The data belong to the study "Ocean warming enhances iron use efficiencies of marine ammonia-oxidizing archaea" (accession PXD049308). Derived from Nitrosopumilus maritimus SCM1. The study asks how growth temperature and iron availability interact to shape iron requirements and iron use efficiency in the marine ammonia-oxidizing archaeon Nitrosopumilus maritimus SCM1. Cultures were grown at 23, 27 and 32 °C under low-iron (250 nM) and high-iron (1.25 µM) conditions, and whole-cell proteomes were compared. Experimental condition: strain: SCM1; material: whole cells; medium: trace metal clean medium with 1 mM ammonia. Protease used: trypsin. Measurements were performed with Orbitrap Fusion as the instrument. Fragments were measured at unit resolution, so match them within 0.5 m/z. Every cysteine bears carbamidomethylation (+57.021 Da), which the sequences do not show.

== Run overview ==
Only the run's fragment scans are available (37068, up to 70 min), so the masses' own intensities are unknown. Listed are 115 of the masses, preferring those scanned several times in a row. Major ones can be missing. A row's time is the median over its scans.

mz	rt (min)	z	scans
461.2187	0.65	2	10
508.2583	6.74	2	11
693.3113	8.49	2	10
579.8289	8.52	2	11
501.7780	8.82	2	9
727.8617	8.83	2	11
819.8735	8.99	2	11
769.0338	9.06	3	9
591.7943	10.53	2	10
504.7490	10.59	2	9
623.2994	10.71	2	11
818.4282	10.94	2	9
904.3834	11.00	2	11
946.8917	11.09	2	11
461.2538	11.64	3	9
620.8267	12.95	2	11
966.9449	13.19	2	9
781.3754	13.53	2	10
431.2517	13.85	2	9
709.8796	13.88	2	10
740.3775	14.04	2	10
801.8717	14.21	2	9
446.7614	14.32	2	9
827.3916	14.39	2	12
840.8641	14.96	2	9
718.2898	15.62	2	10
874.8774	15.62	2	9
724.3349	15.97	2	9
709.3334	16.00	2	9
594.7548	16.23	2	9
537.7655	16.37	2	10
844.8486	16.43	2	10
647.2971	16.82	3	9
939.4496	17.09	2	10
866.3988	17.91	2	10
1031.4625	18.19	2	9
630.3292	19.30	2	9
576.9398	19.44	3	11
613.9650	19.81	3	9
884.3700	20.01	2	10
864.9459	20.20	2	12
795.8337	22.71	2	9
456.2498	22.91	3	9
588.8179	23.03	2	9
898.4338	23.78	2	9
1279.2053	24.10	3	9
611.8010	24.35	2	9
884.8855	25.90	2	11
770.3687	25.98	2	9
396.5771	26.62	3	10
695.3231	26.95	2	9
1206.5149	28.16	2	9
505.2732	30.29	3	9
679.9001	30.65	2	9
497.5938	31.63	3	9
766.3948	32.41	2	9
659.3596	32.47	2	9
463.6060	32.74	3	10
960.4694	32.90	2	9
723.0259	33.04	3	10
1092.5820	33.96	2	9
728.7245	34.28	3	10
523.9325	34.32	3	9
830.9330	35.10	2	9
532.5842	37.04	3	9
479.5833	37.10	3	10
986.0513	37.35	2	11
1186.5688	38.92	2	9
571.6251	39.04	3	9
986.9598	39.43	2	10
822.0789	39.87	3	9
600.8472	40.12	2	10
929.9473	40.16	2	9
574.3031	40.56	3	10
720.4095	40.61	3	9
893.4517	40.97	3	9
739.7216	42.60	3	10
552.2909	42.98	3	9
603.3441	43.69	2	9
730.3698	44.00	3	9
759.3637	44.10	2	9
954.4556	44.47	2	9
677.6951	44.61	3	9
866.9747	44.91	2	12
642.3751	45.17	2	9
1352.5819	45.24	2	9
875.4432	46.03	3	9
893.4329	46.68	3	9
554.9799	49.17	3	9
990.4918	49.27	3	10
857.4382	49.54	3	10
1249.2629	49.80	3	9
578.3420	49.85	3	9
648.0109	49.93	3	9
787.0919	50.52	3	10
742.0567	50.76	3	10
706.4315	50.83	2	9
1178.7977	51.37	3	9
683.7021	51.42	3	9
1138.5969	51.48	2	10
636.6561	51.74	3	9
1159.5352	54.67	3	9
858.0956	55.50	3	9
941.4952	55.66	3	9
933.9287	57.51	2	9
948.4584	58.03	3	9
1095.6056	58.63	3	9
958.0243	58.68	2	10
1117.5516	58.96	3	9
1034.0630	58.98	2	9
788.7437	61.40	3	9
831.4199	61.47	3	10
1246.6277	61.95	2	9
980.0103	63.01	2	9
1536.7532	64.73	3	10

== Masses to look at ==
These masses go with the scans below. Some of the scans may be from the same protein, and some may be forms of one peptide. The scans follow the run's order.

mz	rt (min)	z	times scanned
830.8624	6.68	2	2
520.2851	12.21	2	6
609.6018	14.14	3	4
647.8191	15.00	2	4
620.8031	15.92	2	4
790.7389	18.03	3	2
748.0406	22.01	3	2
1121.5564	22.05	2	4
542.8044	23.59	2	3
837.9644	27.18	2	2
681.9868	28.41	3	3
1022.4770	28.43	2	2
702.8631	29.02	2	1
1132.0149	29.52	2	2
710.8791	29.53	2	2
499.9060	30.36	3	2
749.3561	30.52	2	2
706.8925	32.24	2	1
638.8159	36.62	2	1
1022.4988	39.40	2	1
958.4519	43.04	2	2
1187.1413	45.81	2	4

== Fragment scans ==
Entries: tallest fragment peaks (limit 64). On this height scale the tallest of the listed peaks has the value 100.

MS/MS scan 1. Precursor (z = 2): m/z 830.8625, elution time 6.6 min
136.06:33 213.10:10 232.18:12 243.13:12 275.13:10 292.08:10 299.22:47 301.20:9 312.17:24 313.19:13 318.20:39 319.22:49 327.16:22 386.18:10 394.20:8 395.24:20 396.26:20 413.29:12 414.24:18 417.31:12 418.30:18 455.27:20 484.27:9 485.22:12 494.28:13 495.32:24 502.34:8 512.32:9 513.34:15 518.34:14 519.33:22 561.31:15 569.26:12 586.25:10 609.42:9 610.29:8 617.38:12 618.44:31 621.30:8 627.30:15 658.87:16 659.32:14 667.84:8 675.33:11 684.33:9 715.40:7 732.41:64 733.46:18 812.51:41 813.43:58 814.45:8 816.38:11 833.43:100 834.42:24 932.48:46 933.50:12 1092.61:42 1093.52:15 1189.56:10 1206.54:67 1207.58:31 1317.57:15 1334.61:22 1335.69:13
Sequence: YYQNCVTGNNQSGR (secure)
Protein: MscS Mechanosensitive ion channel (Nmar_1773, A9A3W9)
Fragment ions: 833.43 = y(8), 1206.54 = y(11), 732.41 = y(7), 319.22 = y(3), 299.22 = a(2), 932.48 = y(9), 1092.61 = y(10), 1207.58 = y(11) isotope, 834.42 = y(8) isotope, 1334.61 = y(12), 327.16 = b(2), 455.27 = b(3), 733.46 = y(7) isotope, 561.31 = y(5), 1093.52 = y(10) isotope, 1317.57 = y(12)-NH3, 1335.69 = y(12) isotope, 933.50 = y(9) isotope, 569.26 = b(4), 417.31 = y(8)^2+, 232.18 = y(2), 816.38 = y(8)-NH3, 675.33 = y(6), 1189.56 = y(11)-NH3, 301.20 = y(3)-H2O, 667.84 = y(12)^2+, 715.40 = y(7)-NH3

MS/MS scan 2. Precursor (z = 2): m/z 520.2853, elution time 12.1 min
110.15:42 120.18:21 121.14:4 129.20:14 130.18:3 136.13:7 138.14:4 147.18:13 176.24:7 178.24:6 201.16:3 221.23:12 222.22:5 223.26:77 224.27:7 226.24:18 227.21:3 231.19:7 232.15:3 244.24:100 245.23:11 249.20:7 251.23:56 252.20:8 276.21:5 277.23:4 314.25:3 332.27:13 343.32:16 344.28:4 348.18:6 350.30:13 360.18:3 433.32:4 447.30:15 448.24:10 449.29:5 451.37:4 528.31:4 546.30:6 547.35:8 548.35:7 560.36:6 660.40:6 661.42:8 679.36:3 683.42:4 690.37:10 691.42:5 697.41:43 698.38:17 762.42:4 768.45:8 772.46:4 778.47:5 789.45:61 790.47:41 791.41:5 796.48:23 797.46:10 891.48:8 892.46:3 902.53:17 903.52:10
Sequence: HIVTMDVPK (secure)
Protein: Uncharacterized protein (Nmar_0045, A9A536)
Fragment ions: 244.24 = y(2), 223.26 = a(2), 789.45 = y(7), 251.23 = b(2), 697.41 = b(6), 796.48 = b(7), 226.24 = y(2)-H2O, 698.38 = b(6) isotope, 902.53 = y(8), 343.32 = y(3), 447.30 = b(8)^2+, 129.20 = y(1)-H2O, 350.30 = b(3), 332.27 = b(3)-H2O, 147.18 = y(1), 797.46 = b(7) isotope, 690.37 = y(6), 903.52 = y(8) isotope, 768.45 = a(7), 778.47 = b(7)-H2O, 691.42 = y(6) isotope, 772.46 = y(7)-NH3, 451.37 = b(4), 433.32 = b(4)-H2O, 679.36 = b(6)-H2O

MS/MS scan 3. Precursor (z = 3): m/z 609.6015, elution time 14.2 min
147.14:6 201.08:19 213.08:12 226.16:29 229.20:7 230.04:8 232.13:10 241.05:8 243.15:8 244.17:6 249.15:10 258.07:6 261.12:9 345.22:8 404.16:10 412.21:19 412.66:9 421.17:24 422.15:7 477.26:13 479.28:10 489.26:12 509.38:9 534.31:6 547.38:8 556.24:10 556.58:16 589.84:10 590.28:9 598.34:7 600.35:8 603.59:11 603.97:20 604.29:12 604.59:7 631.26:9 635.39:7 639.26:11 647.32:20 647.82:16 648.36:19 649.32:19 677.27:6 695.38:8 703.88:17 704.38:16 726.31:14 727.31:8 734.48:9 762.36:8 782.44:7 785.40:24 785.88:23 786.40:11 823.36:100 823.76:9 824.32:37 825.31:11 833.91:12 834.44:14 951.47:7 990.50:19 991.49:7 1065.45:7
Sequence: CPYLDINKPSCGCDK (secure)
Protein: MscS Mechanosensitive ion channel (Nmar_1773, A9A3W9)
Fragment ions: 823.36 = y(7), 421.17 = b(3), 785.40 = y(13)^2+, 603.97 = parent-H2O^3+, 647.32 = y(11)^2+, 412.21 = y(7)^2+, 556.58 = y(14)^3+, 726.31 = y(6), 833.91 = y(14)^2+, 639.26 = y(5), 589.84 = y(10)^2+, 479.28 = y(4), 631.26 = b(5)-H2O, 230.04 = a(2), 727.31 = y(6) isotope, 762.36 = b(6), 1065.45 = y(9), 951.47 = y(8), 258.07 = b(2), 147.14 = y(1), 534.31 = b(4)

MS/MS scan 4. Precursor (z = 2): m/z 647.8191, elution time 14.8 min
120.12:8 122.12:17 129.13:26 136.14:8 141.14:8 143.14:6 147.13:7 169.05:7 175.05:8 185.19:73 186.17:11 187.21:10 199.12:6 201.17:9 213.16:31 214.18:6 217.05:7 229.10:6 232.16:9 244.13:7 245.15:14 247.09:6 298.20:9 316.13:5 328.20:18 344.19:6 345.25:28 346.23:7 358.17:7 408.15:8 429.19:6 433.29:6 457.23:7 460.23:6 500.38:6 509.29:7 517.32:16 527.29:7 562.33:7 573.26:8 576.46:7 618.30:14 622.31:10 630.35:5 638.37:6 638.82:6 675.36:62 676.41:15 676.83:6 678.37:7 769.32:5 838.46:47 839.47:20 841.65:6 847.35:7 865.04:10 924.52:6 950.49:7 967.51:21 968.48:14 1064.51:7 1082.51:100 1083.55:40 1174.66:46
Sequence: VIDEYGTGDIGR (secure)
Protein: MscS Mechanosensitive ion channel (Nmar_1773, A9A3W9)
Fragment ions: 1082.51 = y(10), 185.19 = a(2), 675.36 = y(7), 838.46 = y(8), 1083.55 = y(10) isotope, 213.16 = b(2), 345.25 = y(3), 967.51 = y(9), 839.47 = y(8) isotope, 328.20 = b(3), 517.32 = y(5), 676.41 = y(7) isotope, 968.48 = y(9) isotope, 618.30 = y(6), 232.16 = y(2), 175.05 = y(1), 136.14 = Imm-Y, 1064.51 = y(10)-H2O, 457.23 = b(4), 460.23 = y(4), 429.19 = a(4), 638.82 = parent-H2O^2+

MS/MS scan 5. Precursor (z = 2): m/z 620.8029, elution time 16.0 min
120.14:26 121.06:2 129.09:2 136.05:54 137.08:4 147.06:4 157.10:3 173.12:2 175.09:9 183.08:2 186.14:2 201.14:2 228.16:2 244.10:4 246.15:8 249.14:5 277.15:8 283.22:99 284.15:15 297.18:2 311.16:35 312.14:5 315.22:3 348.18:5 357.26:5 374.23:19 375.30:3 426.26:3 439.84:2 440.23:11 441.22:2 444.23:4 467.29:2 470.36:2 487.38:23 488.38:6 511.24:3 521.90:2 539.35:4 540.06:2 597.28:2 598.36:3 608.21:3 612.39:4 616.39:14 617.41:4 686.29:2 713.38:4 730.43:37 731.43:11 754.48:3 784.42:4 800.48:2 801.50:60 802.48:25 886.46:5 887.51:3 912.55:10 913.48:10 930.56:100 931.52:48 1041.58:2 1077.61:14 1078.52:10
Sequence: YFEANEIQAR (secure)
Protein: Carbamoyl phosphate synthase small chain (carA, A9A4K4)
Fragment ions: 930.56 = y(8), 283.22 = a(2), 801.50 = y(7), 931.52 = y(8) isotope, 730.43 = y(6), 311.16 = b(2), 120.14 = Imm-F, 802.48 = y(7) isotope, 487.38 = y(4), 374.23 = y(3), 616.39 = y(5), 1077.61 = y(9), 731.43 = y(6) isotope, 440.23 = b(3), 913.48 = y(8)-NH3, 1078.52 = y(9) isotope, 912.55 = y(8)-H2O, 175.09 = y(1), 246.15 = y(2), 488.38 = y(4) isotope, 357.26 = y(3)-NH3, 539.35 = y(9)^2+, 713.38 = y(6)-NH3, 617.41 = y(5) isotope, 784.42 = y(7)-NH3, 598.36 = y(5)-H2O, 511.24 = b(4), 157.10 = y(1)-H2O, 375.30 = y(3) isotope, 754.48 = b(6), 608.21 = b(5)-NH3, 441.22 = b(3) isotope, 228.16 = y(2)-H2O, 597.28 = a(5), 470.36 = y(4)-NH3

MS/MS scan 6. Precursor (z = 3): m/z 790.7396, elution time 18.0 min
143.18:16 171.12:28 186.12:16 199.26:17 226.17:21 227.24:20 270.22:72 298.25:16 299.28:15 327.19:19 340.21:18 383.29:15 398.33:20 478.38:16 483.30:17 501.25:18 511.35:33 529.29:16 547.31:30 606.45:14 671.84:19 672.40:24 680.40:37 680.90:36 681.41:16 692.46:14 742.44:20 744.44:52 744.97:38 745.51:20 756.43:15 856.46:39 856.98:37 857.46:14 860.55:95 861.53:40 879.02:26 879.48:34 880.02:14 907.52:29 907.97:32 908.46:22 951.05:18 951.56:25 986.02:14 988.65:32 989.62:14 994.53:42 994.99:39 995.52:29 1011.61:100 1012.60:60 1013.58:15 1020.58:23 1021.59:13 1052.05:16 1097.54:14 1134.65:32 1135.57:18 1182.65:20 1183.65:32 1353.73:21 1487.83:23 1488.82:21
Sequence: GIVLSSGPGDPQNCPATIETTKK (probable)
Protein: Carbamoyl phosphate synthase small chain (carA, A9A4K4)
Fragment ions: 270.22 = b(3), 744.44 = y(13)^2+, 994.53 = y(19)^2+, 988.65 = y(9), 907.52 = y(17)^2+, 171.12 = b(2), 879.02 = y(16)^2+, 1487.83 = y(13), 1488.82 = y(13) isotope, 951.05 = y(18)^2+, 143.18 = a(2), 383.29 = b(4), 606.45 = y(5), 989.62 = y(9) isotope

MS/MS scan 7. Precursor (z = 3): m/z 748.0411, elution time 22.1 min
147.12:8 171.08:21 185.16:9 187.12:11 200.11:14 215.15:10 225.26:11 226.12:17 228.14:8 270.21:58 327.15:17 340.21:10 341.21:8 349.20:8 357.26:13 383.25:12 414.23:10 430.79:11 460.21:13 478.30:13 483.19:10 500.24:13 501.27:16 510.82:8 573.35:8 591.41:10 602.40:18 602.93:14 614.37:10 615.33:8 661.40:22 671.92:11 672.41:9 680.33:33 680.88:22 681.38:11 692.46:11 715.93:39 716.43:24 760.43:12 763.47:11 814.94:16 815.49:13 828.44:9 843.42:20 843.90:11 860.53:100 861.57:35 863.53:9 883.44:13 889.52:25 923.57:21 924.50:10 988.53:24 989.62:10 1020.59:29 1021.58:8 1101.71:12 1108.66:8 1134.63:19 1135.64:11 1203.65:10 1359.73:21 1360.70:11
Relative to scan 6, this peptide measures about 128.10 Da lighter. Shared peaks include that scan's b(2), b(3) and b(4). Moved by the same mass, divided by the ion's charge: that scan's y(5) to 478.30 (y(4) here), y(9) to 860.53 (y(8) here), y(13) to 1359.73 (y(12) here), y(13)^2+ to 680.33 (y(12)^2+ here), y(16)^2+ to 814.94 (y(15)^2+ here).
Sequence: GIVLSSGPGDPQNCPATIETTK (secure)
Protein: Carbamoyl phosphate synthase small chain (carA, A9A4K4)
Fragment ions: 860.53 = y(8), 270.21 = b(3), 861.57 = y(8) isotope, 680.33 = y(12)^2+, 1020.59 = y(9), 1359.73 = y(12), 171.08 = b(2), 843.42 = y(16)^2+ or y(8)-NH3, 1134.63 = y(10), 814.94 = y(15)^2+, 602.93 = b(13)-H2O^2+, 478.30 = y(4), 383.25 = b(4), 692.46 = y(6), 1360.70 = y(12) isotope, 430.79 = y(8)^2+, 1135.64 = y(10) isotope, 763.47 = y(7), 614.37 = b(7), 591.41 = y(5), 147.12 = y(1), 349.20 = y(3), 573.35 = y(5)-H2O, 1108.66 = b(12), 510.82 = y(9)^2+, 1021.58 = y(9) isotope

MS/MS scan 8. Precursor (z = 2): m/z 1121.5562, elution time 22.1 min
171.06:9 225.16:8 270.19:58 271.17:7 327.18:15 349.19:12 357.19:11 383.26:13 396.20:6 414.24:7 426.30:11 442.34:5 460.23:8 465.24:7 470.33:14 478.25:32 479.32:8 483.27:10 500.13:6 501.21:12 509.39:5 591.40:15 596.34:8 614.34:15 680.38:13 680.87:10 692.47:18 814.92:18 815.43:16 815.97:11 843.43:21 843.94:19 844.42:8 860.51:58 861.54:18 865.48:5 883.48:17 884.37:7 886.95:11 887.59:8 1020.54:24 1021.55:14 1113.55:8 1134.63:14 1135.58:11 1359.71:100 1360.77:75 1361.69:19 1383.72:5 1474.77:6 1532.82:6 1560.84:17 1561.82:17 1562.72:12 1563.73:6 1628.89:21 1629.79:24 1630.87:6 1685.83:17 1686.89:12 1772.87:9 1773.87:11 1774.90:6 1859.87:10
The same neutral mass as scan 7, in a different charge state and at about the same time. Shared peaks include that scan's y(5), y(6), y(8), y(9), y(10), y(12), y(12)^2+ and y(15)^2+.
Sequence: GIVLSSGPGDPQNCPATIETTK (secure)
Protein: Carbamoyl phosphate synthase small chain (carA, A9A4K4)
Fragment ions: 1359.71 = y(12), 1360.77 = y(12) isotope, 270.19 = b(3), 860.51 = y(8), 478.25 = y(4), 1629.79 = y(15) isotope, 1020.54 = y(9), 1628.89 = y(15), 843.43 = y(8)-NH3 or y(16)^2+, 861.54 = y(8) isotope, 692.47 = y(6), 814.92 = y(15)^2+, 883.48 = b(10), 1685.83 = y(16), 591.40 = y(5), 614.34 = b(7), 470.33 = b(5), 1021.55 = y(9) isotope, 1134.63 = y(10), 680.38 = y(12)^2+, 383.26 = b(4), 1686.89 = y(16) isotope, 349.19 = y(3), 886.95 = y(17)^2+, 1773.87 = y(17) isotope, 1135.58 = y(10) isotope, 1859.87 = y(18), 171.06 = b(2), 1772.87 = y(17), 479.32 = y(4) isotope, 596.34 = b(7)-H2O, 460.23 = y(4)-H2O, 884.37 = b(10) isotope, 1532.82 = b(16)-H2O, 1474.77 = y(13), 442.34 = a(5), 865.48 = b(10)-H2O

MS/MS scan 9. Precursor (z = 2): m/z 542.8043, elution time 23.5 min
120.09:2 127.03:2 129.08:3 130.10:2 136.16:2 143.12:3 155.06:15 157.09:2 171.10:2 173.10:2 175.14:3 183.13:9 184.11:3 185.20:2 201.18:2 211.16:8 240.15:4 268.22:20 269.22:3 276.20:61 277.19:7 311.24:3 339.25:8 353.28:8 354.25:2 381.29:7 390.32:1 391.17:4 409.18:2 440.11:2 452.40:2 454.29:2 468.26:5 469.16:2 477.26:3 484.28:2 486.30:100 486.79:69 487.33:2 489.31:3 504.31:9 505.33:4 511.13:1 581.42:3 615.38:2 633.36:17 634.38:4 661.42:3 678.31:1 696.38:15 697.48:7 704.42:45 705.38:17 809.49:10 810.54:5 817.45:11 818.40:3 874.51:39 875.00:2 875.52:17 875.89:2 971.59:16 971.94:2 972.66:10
Sequence: IPGIAEIDTR (secure)
Protein: Carbamoyl phosphate synthase small chain (carA, A9A4K4)
Fragment ions: 486.30 = y(9)^2+ or y(4)-H2O, 276.20 = y(2), 704.42 = y(6), 874.51 = y(8), 268.22 = b(3), 633.36 = y(5), 705.38 = y(6) isotope, 971.59 = y(9), 817.45 = y(7), 809.49 = b(8), 504.31 = y(4), 183.13 = a(2), 211.16 = b(2), 353.28 = a(4), 381.29 = b(4), 810.54 = b(8) isotope, 240.15 = a(3), 505.33 = y(4) isotope, 391.17 = y(3), 634.38 = y(5) isotope, 581.42 = b(6), 175.14 = y(1), 818.40 = y(7) isotope, 452.40 = b(5), 615.38 = y(5)-H2O

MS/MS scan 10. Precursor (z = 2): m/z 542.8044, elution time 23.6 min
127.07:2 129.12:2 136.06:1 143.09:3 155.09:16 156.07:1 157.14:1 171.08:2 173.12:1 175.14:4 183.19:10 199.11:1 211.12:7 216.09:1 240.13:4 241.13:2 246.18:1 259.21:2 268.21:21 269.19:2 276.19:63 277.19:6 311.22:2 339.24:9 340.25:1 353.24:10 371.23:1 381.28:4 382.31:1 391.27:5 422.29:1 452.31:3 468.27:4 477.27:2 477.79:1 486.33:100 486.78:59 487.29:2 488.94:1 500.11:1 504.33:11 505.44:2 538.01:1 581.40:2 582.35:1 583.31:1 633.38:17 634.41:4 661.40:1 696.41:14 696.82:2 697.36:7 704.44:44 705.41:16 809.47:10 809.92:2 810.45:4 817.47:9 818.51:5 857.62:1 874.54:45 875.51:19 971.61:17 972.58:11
Same precursor as scan 9 and at about the same time. Shared peaks include scan 9's y(2), y(3), y(4), y(5), y(6), y(7), y(8) and y(9).
Sequence: IPGIAEIDTR (secure)
Protein: Carbamoyl phosphate synthase small chain (carA, A9A4K4)
Fragment ions: 486.33 = y(9)^2+ or y(4)-H2O, 276.19 = y(2), 874.54 = y(8), 704.44 = y(6), 268.21 = b(3), 875.51 = y(8) isotope, 971.61 = y(9), 633.38 = y(5), 705.41 = y(6) isotope, 972.58 = y(9) isotope, 504.33 = y(4), 809.47 = b(8), 183.19 = a(2), 817.47 = y(7), 211.12 = b(2), 391.27 = y(3), 818.51 = y(7) isotope, 634.41 = y(5) isotope, 240.13 = a(3), 381.28 = b(4), 175.14 = y(1), 452.31 = b(5), 477.27 = y(9)-H2O^2+, 505.44 = y(4) isotope, 581.40 = b(6), 382.31 = b(4) isotope

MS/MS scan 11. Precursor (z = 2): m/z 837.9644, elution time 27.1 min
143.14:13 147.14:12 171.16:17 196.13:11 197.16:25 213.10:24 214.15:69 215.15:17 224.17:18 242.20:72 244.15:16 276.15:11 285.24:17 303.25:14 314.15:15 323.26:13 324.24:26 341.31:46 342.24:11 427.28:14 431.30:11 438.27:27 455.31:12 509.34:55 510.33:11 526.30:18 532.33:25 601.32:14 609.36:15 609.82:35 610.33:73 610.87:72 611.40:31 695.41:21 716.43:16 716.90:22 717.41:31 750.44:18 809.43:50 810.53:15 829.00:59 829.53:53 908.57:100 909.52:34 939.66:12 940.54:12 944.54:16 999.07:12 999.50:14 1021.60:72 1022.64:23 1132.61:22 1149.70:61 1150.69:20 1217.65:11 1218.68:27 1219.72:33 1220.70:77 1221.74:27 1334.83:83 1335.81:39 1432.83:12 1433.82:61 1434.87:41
Sequence: QLVNAQIVNYTQGVK (secure)
Protein: MscS Mechanosensitive ion channel (Nmar_1773, A9A3W9)
Fragment ions: 908.57 = y(8), 1334.83 = y(12), 1220.70 = y(11), 242.20 = b(2), 610.87 = y(11)^2+, 1021.60 = y(9), 214.15 = a(2), 1433.82 = y(13), 1149.70 = y(10), 829.00 = parent-H2O^2+, 509.34 = b(5)-NH3, 809.43 = y(7), 341.31 = b(3), 1434.87 = y(13) isotope, 1335.81 = y(12) isotope, 909.52 = y(8) isotope, 717.41 = y(13)^2+, 1221.74 = y(11) isotope, 438.27 = b(4)-NH3, 324.24 = b(3)-NH3, 532.33 = y(5), 1022.64 = y(9) isotope, 1132.61 = y(10)-NH3, 695.41 = y(6), 1150.69 = y(10) isotope, 526.30 = b(5), 224.17 = b(2)-H2O, 750.44 = b(7)-NH3, 285.24 = y(3)-H2O, 810.53 = y(7) isotope, 303.25 = y(3), 427.28 = a(4), 323.26 = b(3)-H2O, 147.14 = y(1), 455.31 = b(4), 510.33 = b(5)-NH3 isotope, 431.30 = y(4)

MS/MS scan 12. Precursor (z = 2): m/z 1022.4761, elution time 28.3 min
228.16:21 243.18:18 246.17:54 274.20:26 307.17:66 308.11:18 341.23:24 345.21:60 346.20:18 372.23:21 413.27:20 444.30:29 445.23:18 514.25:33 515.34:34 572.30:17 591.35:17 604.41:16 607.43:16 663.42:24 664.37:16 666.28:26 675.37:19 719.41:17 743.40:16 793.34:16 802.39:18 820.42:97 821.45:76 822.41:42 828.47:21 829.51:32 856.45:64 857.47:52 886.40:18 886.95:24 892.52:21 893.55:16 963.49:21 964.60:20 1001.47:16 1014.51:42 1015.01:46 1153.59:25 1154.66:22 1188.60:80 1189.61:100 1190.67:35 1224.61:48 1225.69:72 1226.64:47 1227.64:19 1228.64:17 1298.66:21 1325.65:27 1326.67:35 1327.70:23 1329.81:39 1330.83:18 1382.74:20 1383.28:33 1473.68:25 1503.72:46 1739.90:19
Sequence: CIAVQFHPEAAPGPFDCK (secure)
Protein: Carbamoyl phosphate synthase small chain (carA, A9A4K4)
Fragment ions: 820.42 = y(7), 1188.60 = y(11), 307.17 = y(2), 856.45 = b(7), 345.21 = b(3), 246.17 = a(2), 1224.61 = b(11), 444.30 = b(4), 1325.65 = y(12), 666.28 = y(5), 274.20 = b(2), 1153.59 = b(10), 663.42 = y(12)^2+, 1154.66 = b(10) isotope, 828.47 = a(7), 802.39 = y(7)-H2O, 572.30 = b(5), 719.41 = b(6)

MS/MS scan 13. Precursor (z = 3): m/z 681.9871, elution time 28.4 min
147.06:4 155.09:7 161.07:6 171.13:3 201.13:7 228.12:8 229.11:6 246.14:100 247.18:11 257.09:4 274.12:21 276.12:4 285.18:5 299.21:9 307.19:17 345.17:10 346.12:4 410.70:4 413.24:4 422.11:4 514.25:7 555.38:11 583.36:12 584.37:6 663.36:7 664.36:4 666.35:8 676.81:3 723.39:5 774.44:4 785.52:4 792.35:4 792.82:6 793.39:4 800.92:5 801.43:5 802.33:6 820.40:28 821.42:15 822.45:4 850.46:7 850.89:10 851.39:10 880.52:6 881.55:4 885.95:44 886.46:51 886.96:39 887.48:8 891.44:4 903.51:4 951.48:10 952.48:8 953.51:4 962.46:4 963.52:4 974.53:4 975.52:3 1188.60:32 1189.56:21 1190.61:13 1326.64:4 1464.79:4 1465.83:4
The same neutral mass as scan 12, in a different charge state and at about the same time. Recurring here: that scan's b(2), b(3), y(2), y(5), y(7), y(11) and y(12)^2+.
Sequence: CIAVQFHPEAAPGPFDCK (secure)
Protein: Carbamoyl phosphate synthase small chain (carA, A9A4K4)
Fragment ions: 246.14 = a(2), 885.95 = y(16)^2+, 1188.60 = y(11), 820.40 = y(7), 274.12 = b(2), 1189.56 = y(11) isotope, 307.19 = y(2), 821.42 = y(7) isotope, 555.38 = b(5)-NH3, 850.89 = y(15)^2+, 345.17 = b(3), 666.35 = y(5), 663.36 = y(12)^2+, 802.33 = y(7)-H2O, 285.18 = y(4)^2+, 800.92 = y(14)^2+, 723.39 = y(6), 891.44 = y(8), 410.70 = y(7)^2+, 962.46 = y(9), 147.06 = y(1), 953.51 = b(8), 422.11 = y(3)

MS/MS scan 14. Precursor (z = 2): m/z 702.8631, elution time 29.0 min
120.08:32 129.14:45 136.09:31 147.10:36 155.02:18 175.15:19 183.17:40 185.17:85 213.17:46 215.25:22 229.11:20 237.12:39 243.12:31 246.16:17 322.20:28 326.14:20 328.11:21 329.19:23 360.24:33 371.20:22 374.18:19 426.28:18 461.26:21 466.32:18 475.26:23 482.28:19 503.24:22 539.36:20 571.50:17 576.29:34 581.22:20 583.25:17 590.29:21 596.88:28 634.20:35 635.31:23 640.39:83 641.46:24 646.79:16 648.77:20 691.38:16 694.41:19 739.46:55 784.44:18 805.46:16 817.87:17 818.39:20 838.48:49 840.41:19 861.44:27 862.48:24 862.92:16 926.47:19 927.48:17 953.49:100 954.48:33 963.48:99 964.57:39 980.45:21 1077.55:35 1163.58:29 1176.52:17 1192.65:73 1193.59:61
Sequence: LVDNPFEEWKK (secure)
Protein: MscS Mechanosensitive ion channel (Nmar_1773, A9A3W9)
Fragment ions: 963.48 = y(7), 185.17 = a(2), 1192.65 = y(9), 1193.59 = y(9) isotope, 213.17 = b(2), 129.14 = y(1)-H2O, 964.57 = y(7) isotope, 147.10 = y(1), 1077.55 = y(8), 360.24 = y(5)^2+, 120.08 = Imm-F, 596.88 = y(9)^2+, 461.26 = y(3), 328.11 = b(3), 590.29 = y(4), 539.36 = b(5) or y(8)^2+, 482.28 = y(7)^2+, 926.47 = b(8)-H2O

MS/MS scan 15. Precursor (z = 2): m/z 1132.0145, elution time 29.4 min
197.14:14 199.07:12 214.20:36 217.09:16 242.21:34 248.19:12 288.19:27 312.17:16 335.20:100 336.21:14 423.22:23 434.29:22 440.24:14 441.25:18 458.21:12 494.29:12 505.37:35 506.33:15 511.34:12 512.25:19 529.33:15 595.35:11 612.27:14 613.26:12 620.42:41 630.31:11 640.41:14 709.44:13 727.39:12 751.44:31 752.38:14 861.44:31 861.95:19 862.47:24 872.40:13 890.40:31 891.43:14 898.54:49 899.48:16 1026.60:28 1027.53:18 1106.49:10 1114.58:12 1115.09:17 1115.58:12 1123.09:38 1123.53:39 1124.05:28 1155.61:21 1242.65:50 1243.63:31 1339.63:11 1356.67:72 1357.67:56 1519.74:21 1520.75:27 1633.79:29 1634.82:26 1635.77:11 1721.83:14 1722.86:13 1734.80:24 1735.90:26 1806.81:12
Sequence: QLSEATNYNSEQFMDAVSTK (secure)
Protein: Carbamoyl phosphate synthase small chain (carA, A9A4K4)
Fragment ions: 335.20 = y(3), 1356.67 = y(12), 1357.67 = y(12) isotope, 1242.65 = y(11), 898.54 = y(8), 620.42 = y(6), 1123.09 = parent-H2O^2+, 214.20 = a(2), 505.37 = y(5), 242.21 = b(2), 1243.63 = y(11) isotope, 890.40 = b(8)-NH3, 751.44 = y(7), 1633.79 = y(14), 1026.60 = y(9), 1735.90 = y(15) isotope, 1634.82 = y(14) isotope, 1734.80 = y(15), 434.29 = y(4), 1155.61 = y(10), 1519.74 = y(13), 512.25 = b(5)-NH3, 1027.53 = y(9) isotope, 441.25 = b(4)-NH3, 899.48 = y(8) isotope, 312.17 = b(3)-NH3, 529.33 = b(5), 506.33 = y(5) isotope, 752.38 = y(7) isotope, 891.43 = b(8)-NH3 isotope, 440.24 = b(4)-H2O, 248.19 = y(2), 511.34 = b(5)-H2O, 727.39 = b(7)-NH3, 458.21 = b(4), 1339.63 = y(12)-NH3, 630.31 = b(6)

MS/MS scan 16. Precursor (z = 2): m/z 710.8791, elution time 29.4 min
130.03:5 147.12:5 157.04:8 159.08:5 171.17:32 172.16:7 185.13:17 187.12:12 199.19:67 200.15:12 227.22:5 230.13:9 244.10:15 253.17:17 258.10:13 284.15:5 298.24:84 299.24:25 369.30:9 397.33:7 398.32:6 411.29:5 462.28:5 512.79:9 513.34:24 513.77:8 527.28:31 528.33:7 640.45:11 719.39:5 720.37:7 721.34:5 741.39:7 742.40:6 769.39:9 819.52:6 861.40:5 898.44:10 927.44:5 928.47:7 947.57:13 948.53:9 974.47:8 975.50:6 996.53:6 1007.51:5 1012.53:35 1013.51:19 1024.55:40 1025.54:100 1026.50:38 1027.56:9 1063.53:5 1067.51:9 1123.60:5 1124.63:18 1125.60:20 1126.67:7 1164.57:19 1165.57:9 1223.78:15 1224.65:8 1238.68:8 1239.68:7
Sequence: VVVVPWNTSYEK (secure)
Protein: Carbamoyl phosphate synthase small chain (carA, A9A4K4)
Fragment ions: 298.24 = b(3), 199.19 = b(2), 1024.55 = y(8), 171.17 = a(2), 258.10 = y(2)-H2O, 512.79 = y(8)^2+, 369.30 = a(4), 397.33 = b(4), 741.39 = y(6), 1007.51 = y(8)-NH3, 147.12 = y(1), 159.08 = Imm-W, 1123.60 = y(9), 927.44 = y(7), 130.03 = y(1)-NH3

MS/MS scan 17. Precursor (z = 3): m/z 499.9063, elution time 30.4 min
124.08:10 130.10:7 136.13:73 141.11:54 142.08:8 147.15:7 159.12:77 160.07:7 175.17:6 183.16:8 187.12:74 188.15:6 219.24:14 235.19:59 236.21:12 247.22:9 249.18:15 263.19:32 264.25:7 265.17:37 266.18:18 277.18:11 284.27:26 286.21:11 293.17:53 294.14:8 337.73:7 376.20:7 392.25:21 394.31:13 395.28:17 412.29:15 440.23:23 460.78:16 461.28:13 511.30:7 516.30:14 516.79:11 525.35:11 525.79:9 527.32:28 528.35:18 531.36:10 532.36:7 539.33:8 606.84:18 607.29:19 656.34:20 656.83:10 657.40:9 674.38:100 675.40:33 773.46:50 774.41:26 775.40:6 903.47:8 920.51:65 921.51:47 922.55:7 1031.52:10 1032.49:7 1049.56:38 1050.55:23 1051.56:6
Sequence: GEVYEFVFDQHK (secure)
Protein: Uncharacterized protein (Nmar_0045, A9A536)
Fragment ions: 674.38 = y(5), 159.12 = a(2), 187.12 = b(2), 136.13 = Imm-Y, 920.51 = y(7), 773.46 = y(6), 921.51 = y(7) isotope, 1049.56 = y(8), 675.40 = y(5) isotope, 527.32 = y(4), 284.27 = y(2), 774.41 = y(6) isotope, 1050.55 = y(8) isotope, 656.34 = y(10)^2+ or y(5)-H2O, 606.84 = y(9)^2+, 395.28 = y(3)-NH3, 460.78 = y(7)^2+, 412.29 = y(3), 516.30 = y(8)-H2O^2+, 394.31 = y(3)-H2O, 525.35 = y(8)^2+, 286.21 = b(3), 1031.52 = y(8)-H2O, 903.47 = y(7)-NH3, 147.15 = y(1), 130.10 = y(1)-NH3, 337.73 = y(5)^2+

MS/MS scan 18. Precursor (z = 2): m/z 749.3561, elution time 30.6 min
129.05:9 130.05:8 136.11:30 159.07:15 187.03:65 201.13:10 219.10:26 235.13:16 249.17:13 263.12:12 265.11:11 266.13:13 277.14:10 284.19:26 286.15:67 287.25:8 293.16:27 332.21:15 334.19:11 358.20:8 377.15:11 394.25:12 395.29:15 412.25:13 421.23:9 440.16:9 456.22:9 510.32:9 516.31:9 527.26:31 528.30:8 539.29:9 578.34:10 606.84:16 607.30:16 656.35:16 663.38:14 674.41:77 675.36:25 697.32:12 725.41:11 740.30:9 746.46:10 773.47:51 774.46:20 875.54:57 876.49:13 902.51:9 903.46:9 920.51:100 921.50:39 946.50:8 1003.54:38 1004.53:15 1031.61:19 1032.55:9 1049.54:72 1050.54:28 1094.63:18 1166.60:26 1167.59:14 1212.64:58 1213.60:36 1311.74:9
Same neutral mass as scan 17, in a different charge state and at about the same time. The peaks in common include scan 17's y(2), y(3), y(4), y(5), y(6), y(7), y(8) and y(9)^2+.
Sequence: GEVYEFVFDQHK (secure)
Protein: Uncharacterized protein (Nmar_0045, A9A536)
Fragment ions: 920.51 = y(7), 674.41 = y(5), 1049.54 = y(8), 286.15 = b(3), 187.03 = b(2), 1212.64 = y(9), 773.47 = y(6), 921.50 = y(7) isotope, 1213.60 = y(9) isotope, 527.26 = y(4), 136.11 = Imm-Y, 1050.54 = y(8) isotope, 284.19 = y(2), 675.36 = y(5) isotope, 774.46 = y(6) isotope, 656.35 = y(5)-H2O or y(10)^2+, 606.84 = y(9)^2+, 159.07 = a(2), 412.25 = y(3), 266.13 = y(2)-H2O, 394.25 = y(3)-H2O, 697.32 = a(6), 725.41 = b(6), 578.34 = b(5), 129.05 = y(1)-H2O, 902.51 = y(7)-H2O, 421.23 = a(4), 740.30 = parent-H2O^2+, 1311.74 = y(10), 528.30 = y(4) isotope

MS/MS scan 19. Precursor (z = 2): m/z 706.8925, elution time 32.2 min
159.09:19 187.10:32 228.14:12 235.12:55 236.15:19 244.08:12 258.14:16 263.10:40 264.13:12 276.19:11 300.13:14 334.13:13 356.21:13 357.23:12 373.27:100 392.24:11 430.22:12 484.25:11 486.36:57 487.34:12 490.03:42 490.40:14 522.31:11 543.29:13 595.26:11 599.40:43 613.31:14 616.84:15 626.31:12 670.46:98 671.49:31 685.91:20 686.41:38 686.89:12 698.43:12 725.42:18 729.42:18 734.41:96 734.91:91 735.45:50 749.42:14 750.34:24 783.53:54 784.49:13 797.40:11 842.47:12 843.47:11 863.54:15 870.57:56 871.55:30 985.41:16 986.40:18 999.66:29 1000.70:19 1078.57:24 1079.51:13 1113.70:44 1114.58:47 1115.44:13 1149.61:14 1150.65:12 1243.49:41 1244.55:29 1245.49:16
Sequence: DALNESIAIIPTR (secure)
Protein: MscS Mechanosensitive ion channel (Nmar_1773, A9A3W9)
Fragment ions: 373.27 = y(3), 670.46 = y(6), 486.36 = y(4), 870.57 = y(8), 783.53 = y(7), 1113.70 = y(10), 599.40 = y(5), 187.10 = b(2), 671.49 = y(6) isotope, 871.55 = y(8) isotope, 999.66 = y(9), 1000.70 = y(9) isotope, 159.09 = a(2), 725.42 = b(7)-H2O, 613.31 = b(6)-NH3, 300.13 = b(3), 543.29 = b(5), 784.49 = y(7) isotope, 356.21 = y(3)-NH3, 487.34 = y(4) isotope, 797.40 = b(8)-NH3, 392.24 = y(7)^2+, 276.19 = y(2)

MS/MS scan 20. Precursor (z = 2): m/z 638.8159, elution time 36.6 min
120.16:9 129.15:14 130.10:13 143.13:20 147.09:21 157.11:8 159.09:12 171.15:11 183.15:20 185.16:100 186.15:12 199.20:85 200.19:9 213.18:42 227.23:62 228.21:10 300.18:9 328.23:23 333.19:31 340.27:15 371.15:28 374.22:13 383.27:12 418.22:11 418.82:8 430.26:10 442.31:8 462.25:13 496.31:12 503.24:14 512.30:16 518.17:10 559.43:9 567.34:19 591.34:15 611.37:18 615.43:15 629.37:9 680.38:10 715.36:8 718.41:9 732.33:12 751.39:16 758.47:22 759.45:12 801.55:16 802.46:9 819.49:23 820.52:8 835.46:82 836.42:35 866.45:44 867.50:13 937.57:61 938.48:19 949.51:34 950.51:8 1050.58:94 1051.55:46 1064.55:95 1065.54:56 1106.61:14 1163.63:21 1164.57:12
Relative to scan 14, the neutral mass is about 128.09 Da lighter. The peaks in common include that scan's b(2), b(3) and y(1). Moved by the same mass, divided by the ion's charge: that scan's y(3) to 333.19 (y(2) here), y(4) to 462.25 (y(3) here), y(7) to 835.46 (y(6) here), y(7)^2+ to 418.22 (y(6)^2+ here), y(8) to 949.51 (y(7) here).
Sequence: LVDNPFEEWK (secure)
Protein: MscS Mechanosensitive ion channel (Nmar_1773, A9A3W9)
Fragment ions: 185.16 = a(2), 1064.55 = y(8), 835.46 = y(6), 1065.54 = y(8) isotope, 213.18 = b(2), 836.42 = y(6) isotope, 949.51 = y(7), 333.19 = y(2), 328.23 = b(3), 147.09 = y(1), 1163.63 = y(9), 591.34 = y(4), 129.15 = y(1)-H2O, 462.25 = y(3), 159.09 = Imm-W, 1164.57 = y(9) isotope, 418.22 = y(6)^2+, 120.16 = Imm-F, 300.18 = a(3), 442.31 = b(4), 950.51 = y(7) isotope

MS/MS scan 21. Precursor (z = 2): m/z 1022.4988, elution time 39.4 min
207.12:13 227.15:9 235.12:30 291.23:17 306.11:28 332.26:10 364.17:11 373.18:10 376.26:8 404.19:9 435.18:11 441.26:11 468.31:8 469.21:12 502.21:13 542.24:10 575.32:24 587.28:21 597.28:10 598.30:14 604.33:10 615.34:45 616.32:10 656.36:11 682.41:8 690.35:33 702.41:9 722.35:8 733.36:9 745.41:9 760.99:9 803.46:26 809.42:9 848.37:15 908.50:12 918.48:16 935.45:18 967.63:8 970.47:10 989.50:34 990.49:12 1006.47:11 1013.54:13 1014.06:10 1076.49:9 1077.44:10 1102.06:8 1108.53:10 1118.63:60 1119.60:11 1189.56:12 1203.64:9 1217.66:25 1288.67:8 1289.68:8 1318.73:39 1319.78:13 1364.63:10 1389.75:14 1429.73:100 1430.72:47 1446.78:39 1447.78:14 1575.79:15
Sequence: KEDEIPEWVTDEIQNAK (probable); or AYAYEGATVEWIDGNIGSK (outside chance)
Protein: Uncharacterized protein (Nmar_0045, A9A536)
Fragment ions (first sequence): 1429.73 = y(12), 1430.72 = y(12) isotope, 615.34 = b(5), 587.28 = a(5), 918.48 = y(8), 598.30 = b(5)-NH3, 1013.54 = parent-H2O^2+, 502.21 = b(4), 332.26 = y(3), 597.28 = b(5)-H2O, 1108.53 = b(9)-H2O, 373.18 = b(3), 616.32 = b(5) isotope, 1203.64 = y(10), 702.41 = y(6)

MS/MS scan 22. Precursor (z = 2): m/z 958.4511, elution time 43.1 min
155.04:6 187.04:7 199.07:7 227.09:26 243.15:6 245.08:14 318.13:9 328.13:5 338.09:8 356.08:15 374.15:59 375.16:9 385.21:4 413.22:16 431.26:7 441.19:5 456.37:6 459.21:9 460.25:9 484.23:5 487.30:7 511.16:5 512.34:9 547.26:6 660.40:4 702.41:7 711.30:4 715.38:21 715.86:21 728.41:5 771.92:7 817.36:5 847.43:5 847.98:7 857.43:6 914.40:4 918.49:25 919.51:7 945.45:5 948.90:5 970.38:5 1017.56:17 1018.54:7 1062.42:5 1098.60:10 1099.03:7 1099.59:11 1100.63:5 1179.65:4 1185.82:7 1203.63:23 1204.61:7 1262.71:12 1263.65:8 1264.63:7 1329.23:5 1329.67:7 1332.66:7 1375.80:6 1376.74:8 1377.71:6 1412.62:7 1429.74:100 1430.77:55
Compared with scan 21, the neutral mass is about 128.10 Da lighter. Recurring here: that scan's y(6), y(8), y(10) and y(12). Moved by the same mass: scan 21's b(3) to 245.08 (b(2) here), b(4) to 374.15 (b(3) here), b(5) to 487.30 (b(4) here).
Sequence: EDEIPEWVTDEIQNAK (secure)
Protein: Uncharacterized protein (Nmar_0045, A9A536)
Fragment ions: 1429.74 = y(12), 374.15 = b(3), 1430.77 = y(12) isotope, 227.09 = b(2)-H2O, 918.49 = y(8), 1203.63 = y(10), 715.38 = y(12)^2+, 1017.56 = y(9), 356.08 = b(3)-H2O, 245.08 = b(2), 1099.59 = b(9), 460.25 = y(4), 459.21 = a(4), 375.16 = b(3) isotope, 771.92 = y(13)^2+, 702.41 = y(6), 919.51 = y(8) isotope, 487.30 = b(4), 1332.66 = y(11), 1412.62 = y(12)-NH3, 1204.61 = y(10) isotope, 1018.54 = y(9) isotope, 817.36 = y(7), 1100.63 = b(9) isotope

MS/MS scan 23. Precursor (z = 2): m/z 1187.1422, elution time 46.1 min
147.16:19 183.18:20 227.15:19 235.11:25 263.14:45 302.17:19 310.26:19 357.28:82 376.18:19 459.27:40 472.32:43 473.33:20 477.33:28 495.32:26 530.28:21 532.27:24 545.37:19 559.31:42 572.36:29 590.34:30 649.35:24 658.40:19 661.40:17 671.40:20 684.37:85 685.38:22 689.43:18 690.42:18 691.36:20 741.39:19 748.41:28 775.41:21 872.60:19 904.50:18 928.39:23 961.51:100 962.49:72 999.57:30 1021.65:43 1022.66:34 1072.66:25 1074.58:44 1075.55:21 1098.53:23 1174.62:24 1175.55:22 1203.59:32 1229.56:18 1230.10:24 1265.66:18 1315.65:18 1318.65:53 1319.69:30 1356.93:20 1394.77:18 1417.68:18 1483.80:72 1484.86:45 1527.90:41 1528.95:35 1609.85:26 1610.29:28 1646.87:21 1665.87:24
Sequence: GQILTLTYPLVGNYGVPDPEVK (probable)
Protein: Carbamoyl phosphate synthase small chain (carA, A9A4K4)
Fragment ions: 684.37 = y(6), 1483.80 = y(14), 1484.86 = y(14) isotope, 472.32 = y(4), 495.32 = b(5)-H2O, 1072.66 = a(10), 1174.62 = y(11), 1175.55 = y(11) isotope, 685.38 = y(6) isotope, 1646.87 = y(15), 872.60 = b(8)-H2O, 147.16 = y(1)

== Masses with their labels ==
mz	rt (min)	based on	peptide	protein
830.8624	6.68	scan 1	YYQNCVTGNNQSGR	MscS Mechanosensitive ion channel (A9A3W9)
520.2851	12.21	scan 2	HIVTMDVPK	Uncharacterized protein (A9A536)
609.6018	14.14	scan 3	CPYLDINKPSCGCDK	MscS Mechanosensitive ion channel (A9A3W9)
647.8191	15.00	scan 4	VIDEYGTGDIGR	MscS Mechanosensitive ion channel (A9A3W9)
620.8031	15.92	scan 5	YFEANEIQAR	carA
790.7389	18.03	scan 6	GIVLSSGPGDPQNCPATIETTKK	carA
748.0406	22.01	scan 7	GIVLSSGPGDPQNCPATIETTK	carA
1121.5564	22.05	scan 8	GIVLSSGPGDPQNCPATIETTK	carA
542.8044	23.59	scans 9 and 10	IPGIAEIDTR	carA
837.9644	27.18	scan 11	QLVNAQIVNYTQGVK	MscS Mechanosensitive ion channel (A9A3W9)
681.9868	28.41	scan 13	CIAVQFHPEAAPGPFDCK	carA
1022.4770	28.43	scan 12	CIAVQFHPEAAPGPFDCK	carA
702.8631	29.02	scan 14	LVDNPFEEWKK	MscS Mechanosensitive ion channel (A9A3W9)
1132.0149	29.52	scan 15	QLSEATNYNSEQFMDAVSTK	carA
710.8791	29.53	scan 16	VVVVPWNTSYEK	carA
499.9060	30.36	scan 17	GEVYEFVFDQHK	Uncharacterized protein (A9A536)
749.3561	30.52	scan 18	GEVYEFVFDQHK	Uncharacterized protein (A9A536)
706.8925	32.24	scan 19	DALNESIAIIPTR	MscS Mechanosensitive ion channel (A9A3W9)
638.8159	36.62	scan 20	LVDNPFEEWK	MscS Mechanosensitive ion channel (A9A3W9)
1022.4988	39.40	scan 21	KEDEIPEWVTDEIQNAK	Uncharacterized protein (A9A536)
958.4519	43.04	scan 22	EDEIPEWVTDEIQNAK	Uncharacterized protein (A9A536)
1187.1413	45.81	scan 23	GQILTLTYPLVGNYGVPDPEVK	carA

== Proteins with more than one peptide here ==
- Scans 1, 3, 4, 11, 14, 19 and 20: 7 peptides of MscS Mechanosensitive ion channel (Nmar_1773, A9A3W9). These scans cover residues 184-194, 203-216, 355-382, 430-444 and 530-541 of its 547 residues.
- Scans 2, 17, 18, 21 and 22: 4 peptides of Uncharacterized protein (Nmar_0045, A9A536). These scans cover residues 6-22, 58-66 and 76-87 of its 134 residues.
- Scans 5, 6, 7, 8, 9, 10, 12, 13, 15, 16 and 23: 8 peptides of Carbamoyl phosphate synthase small chain (carA, A9A4K4). These scans cover residues 63-84, 92-101, 130-139, 170-189, 223-234, 242-264 and 355-372 of its 384 residues.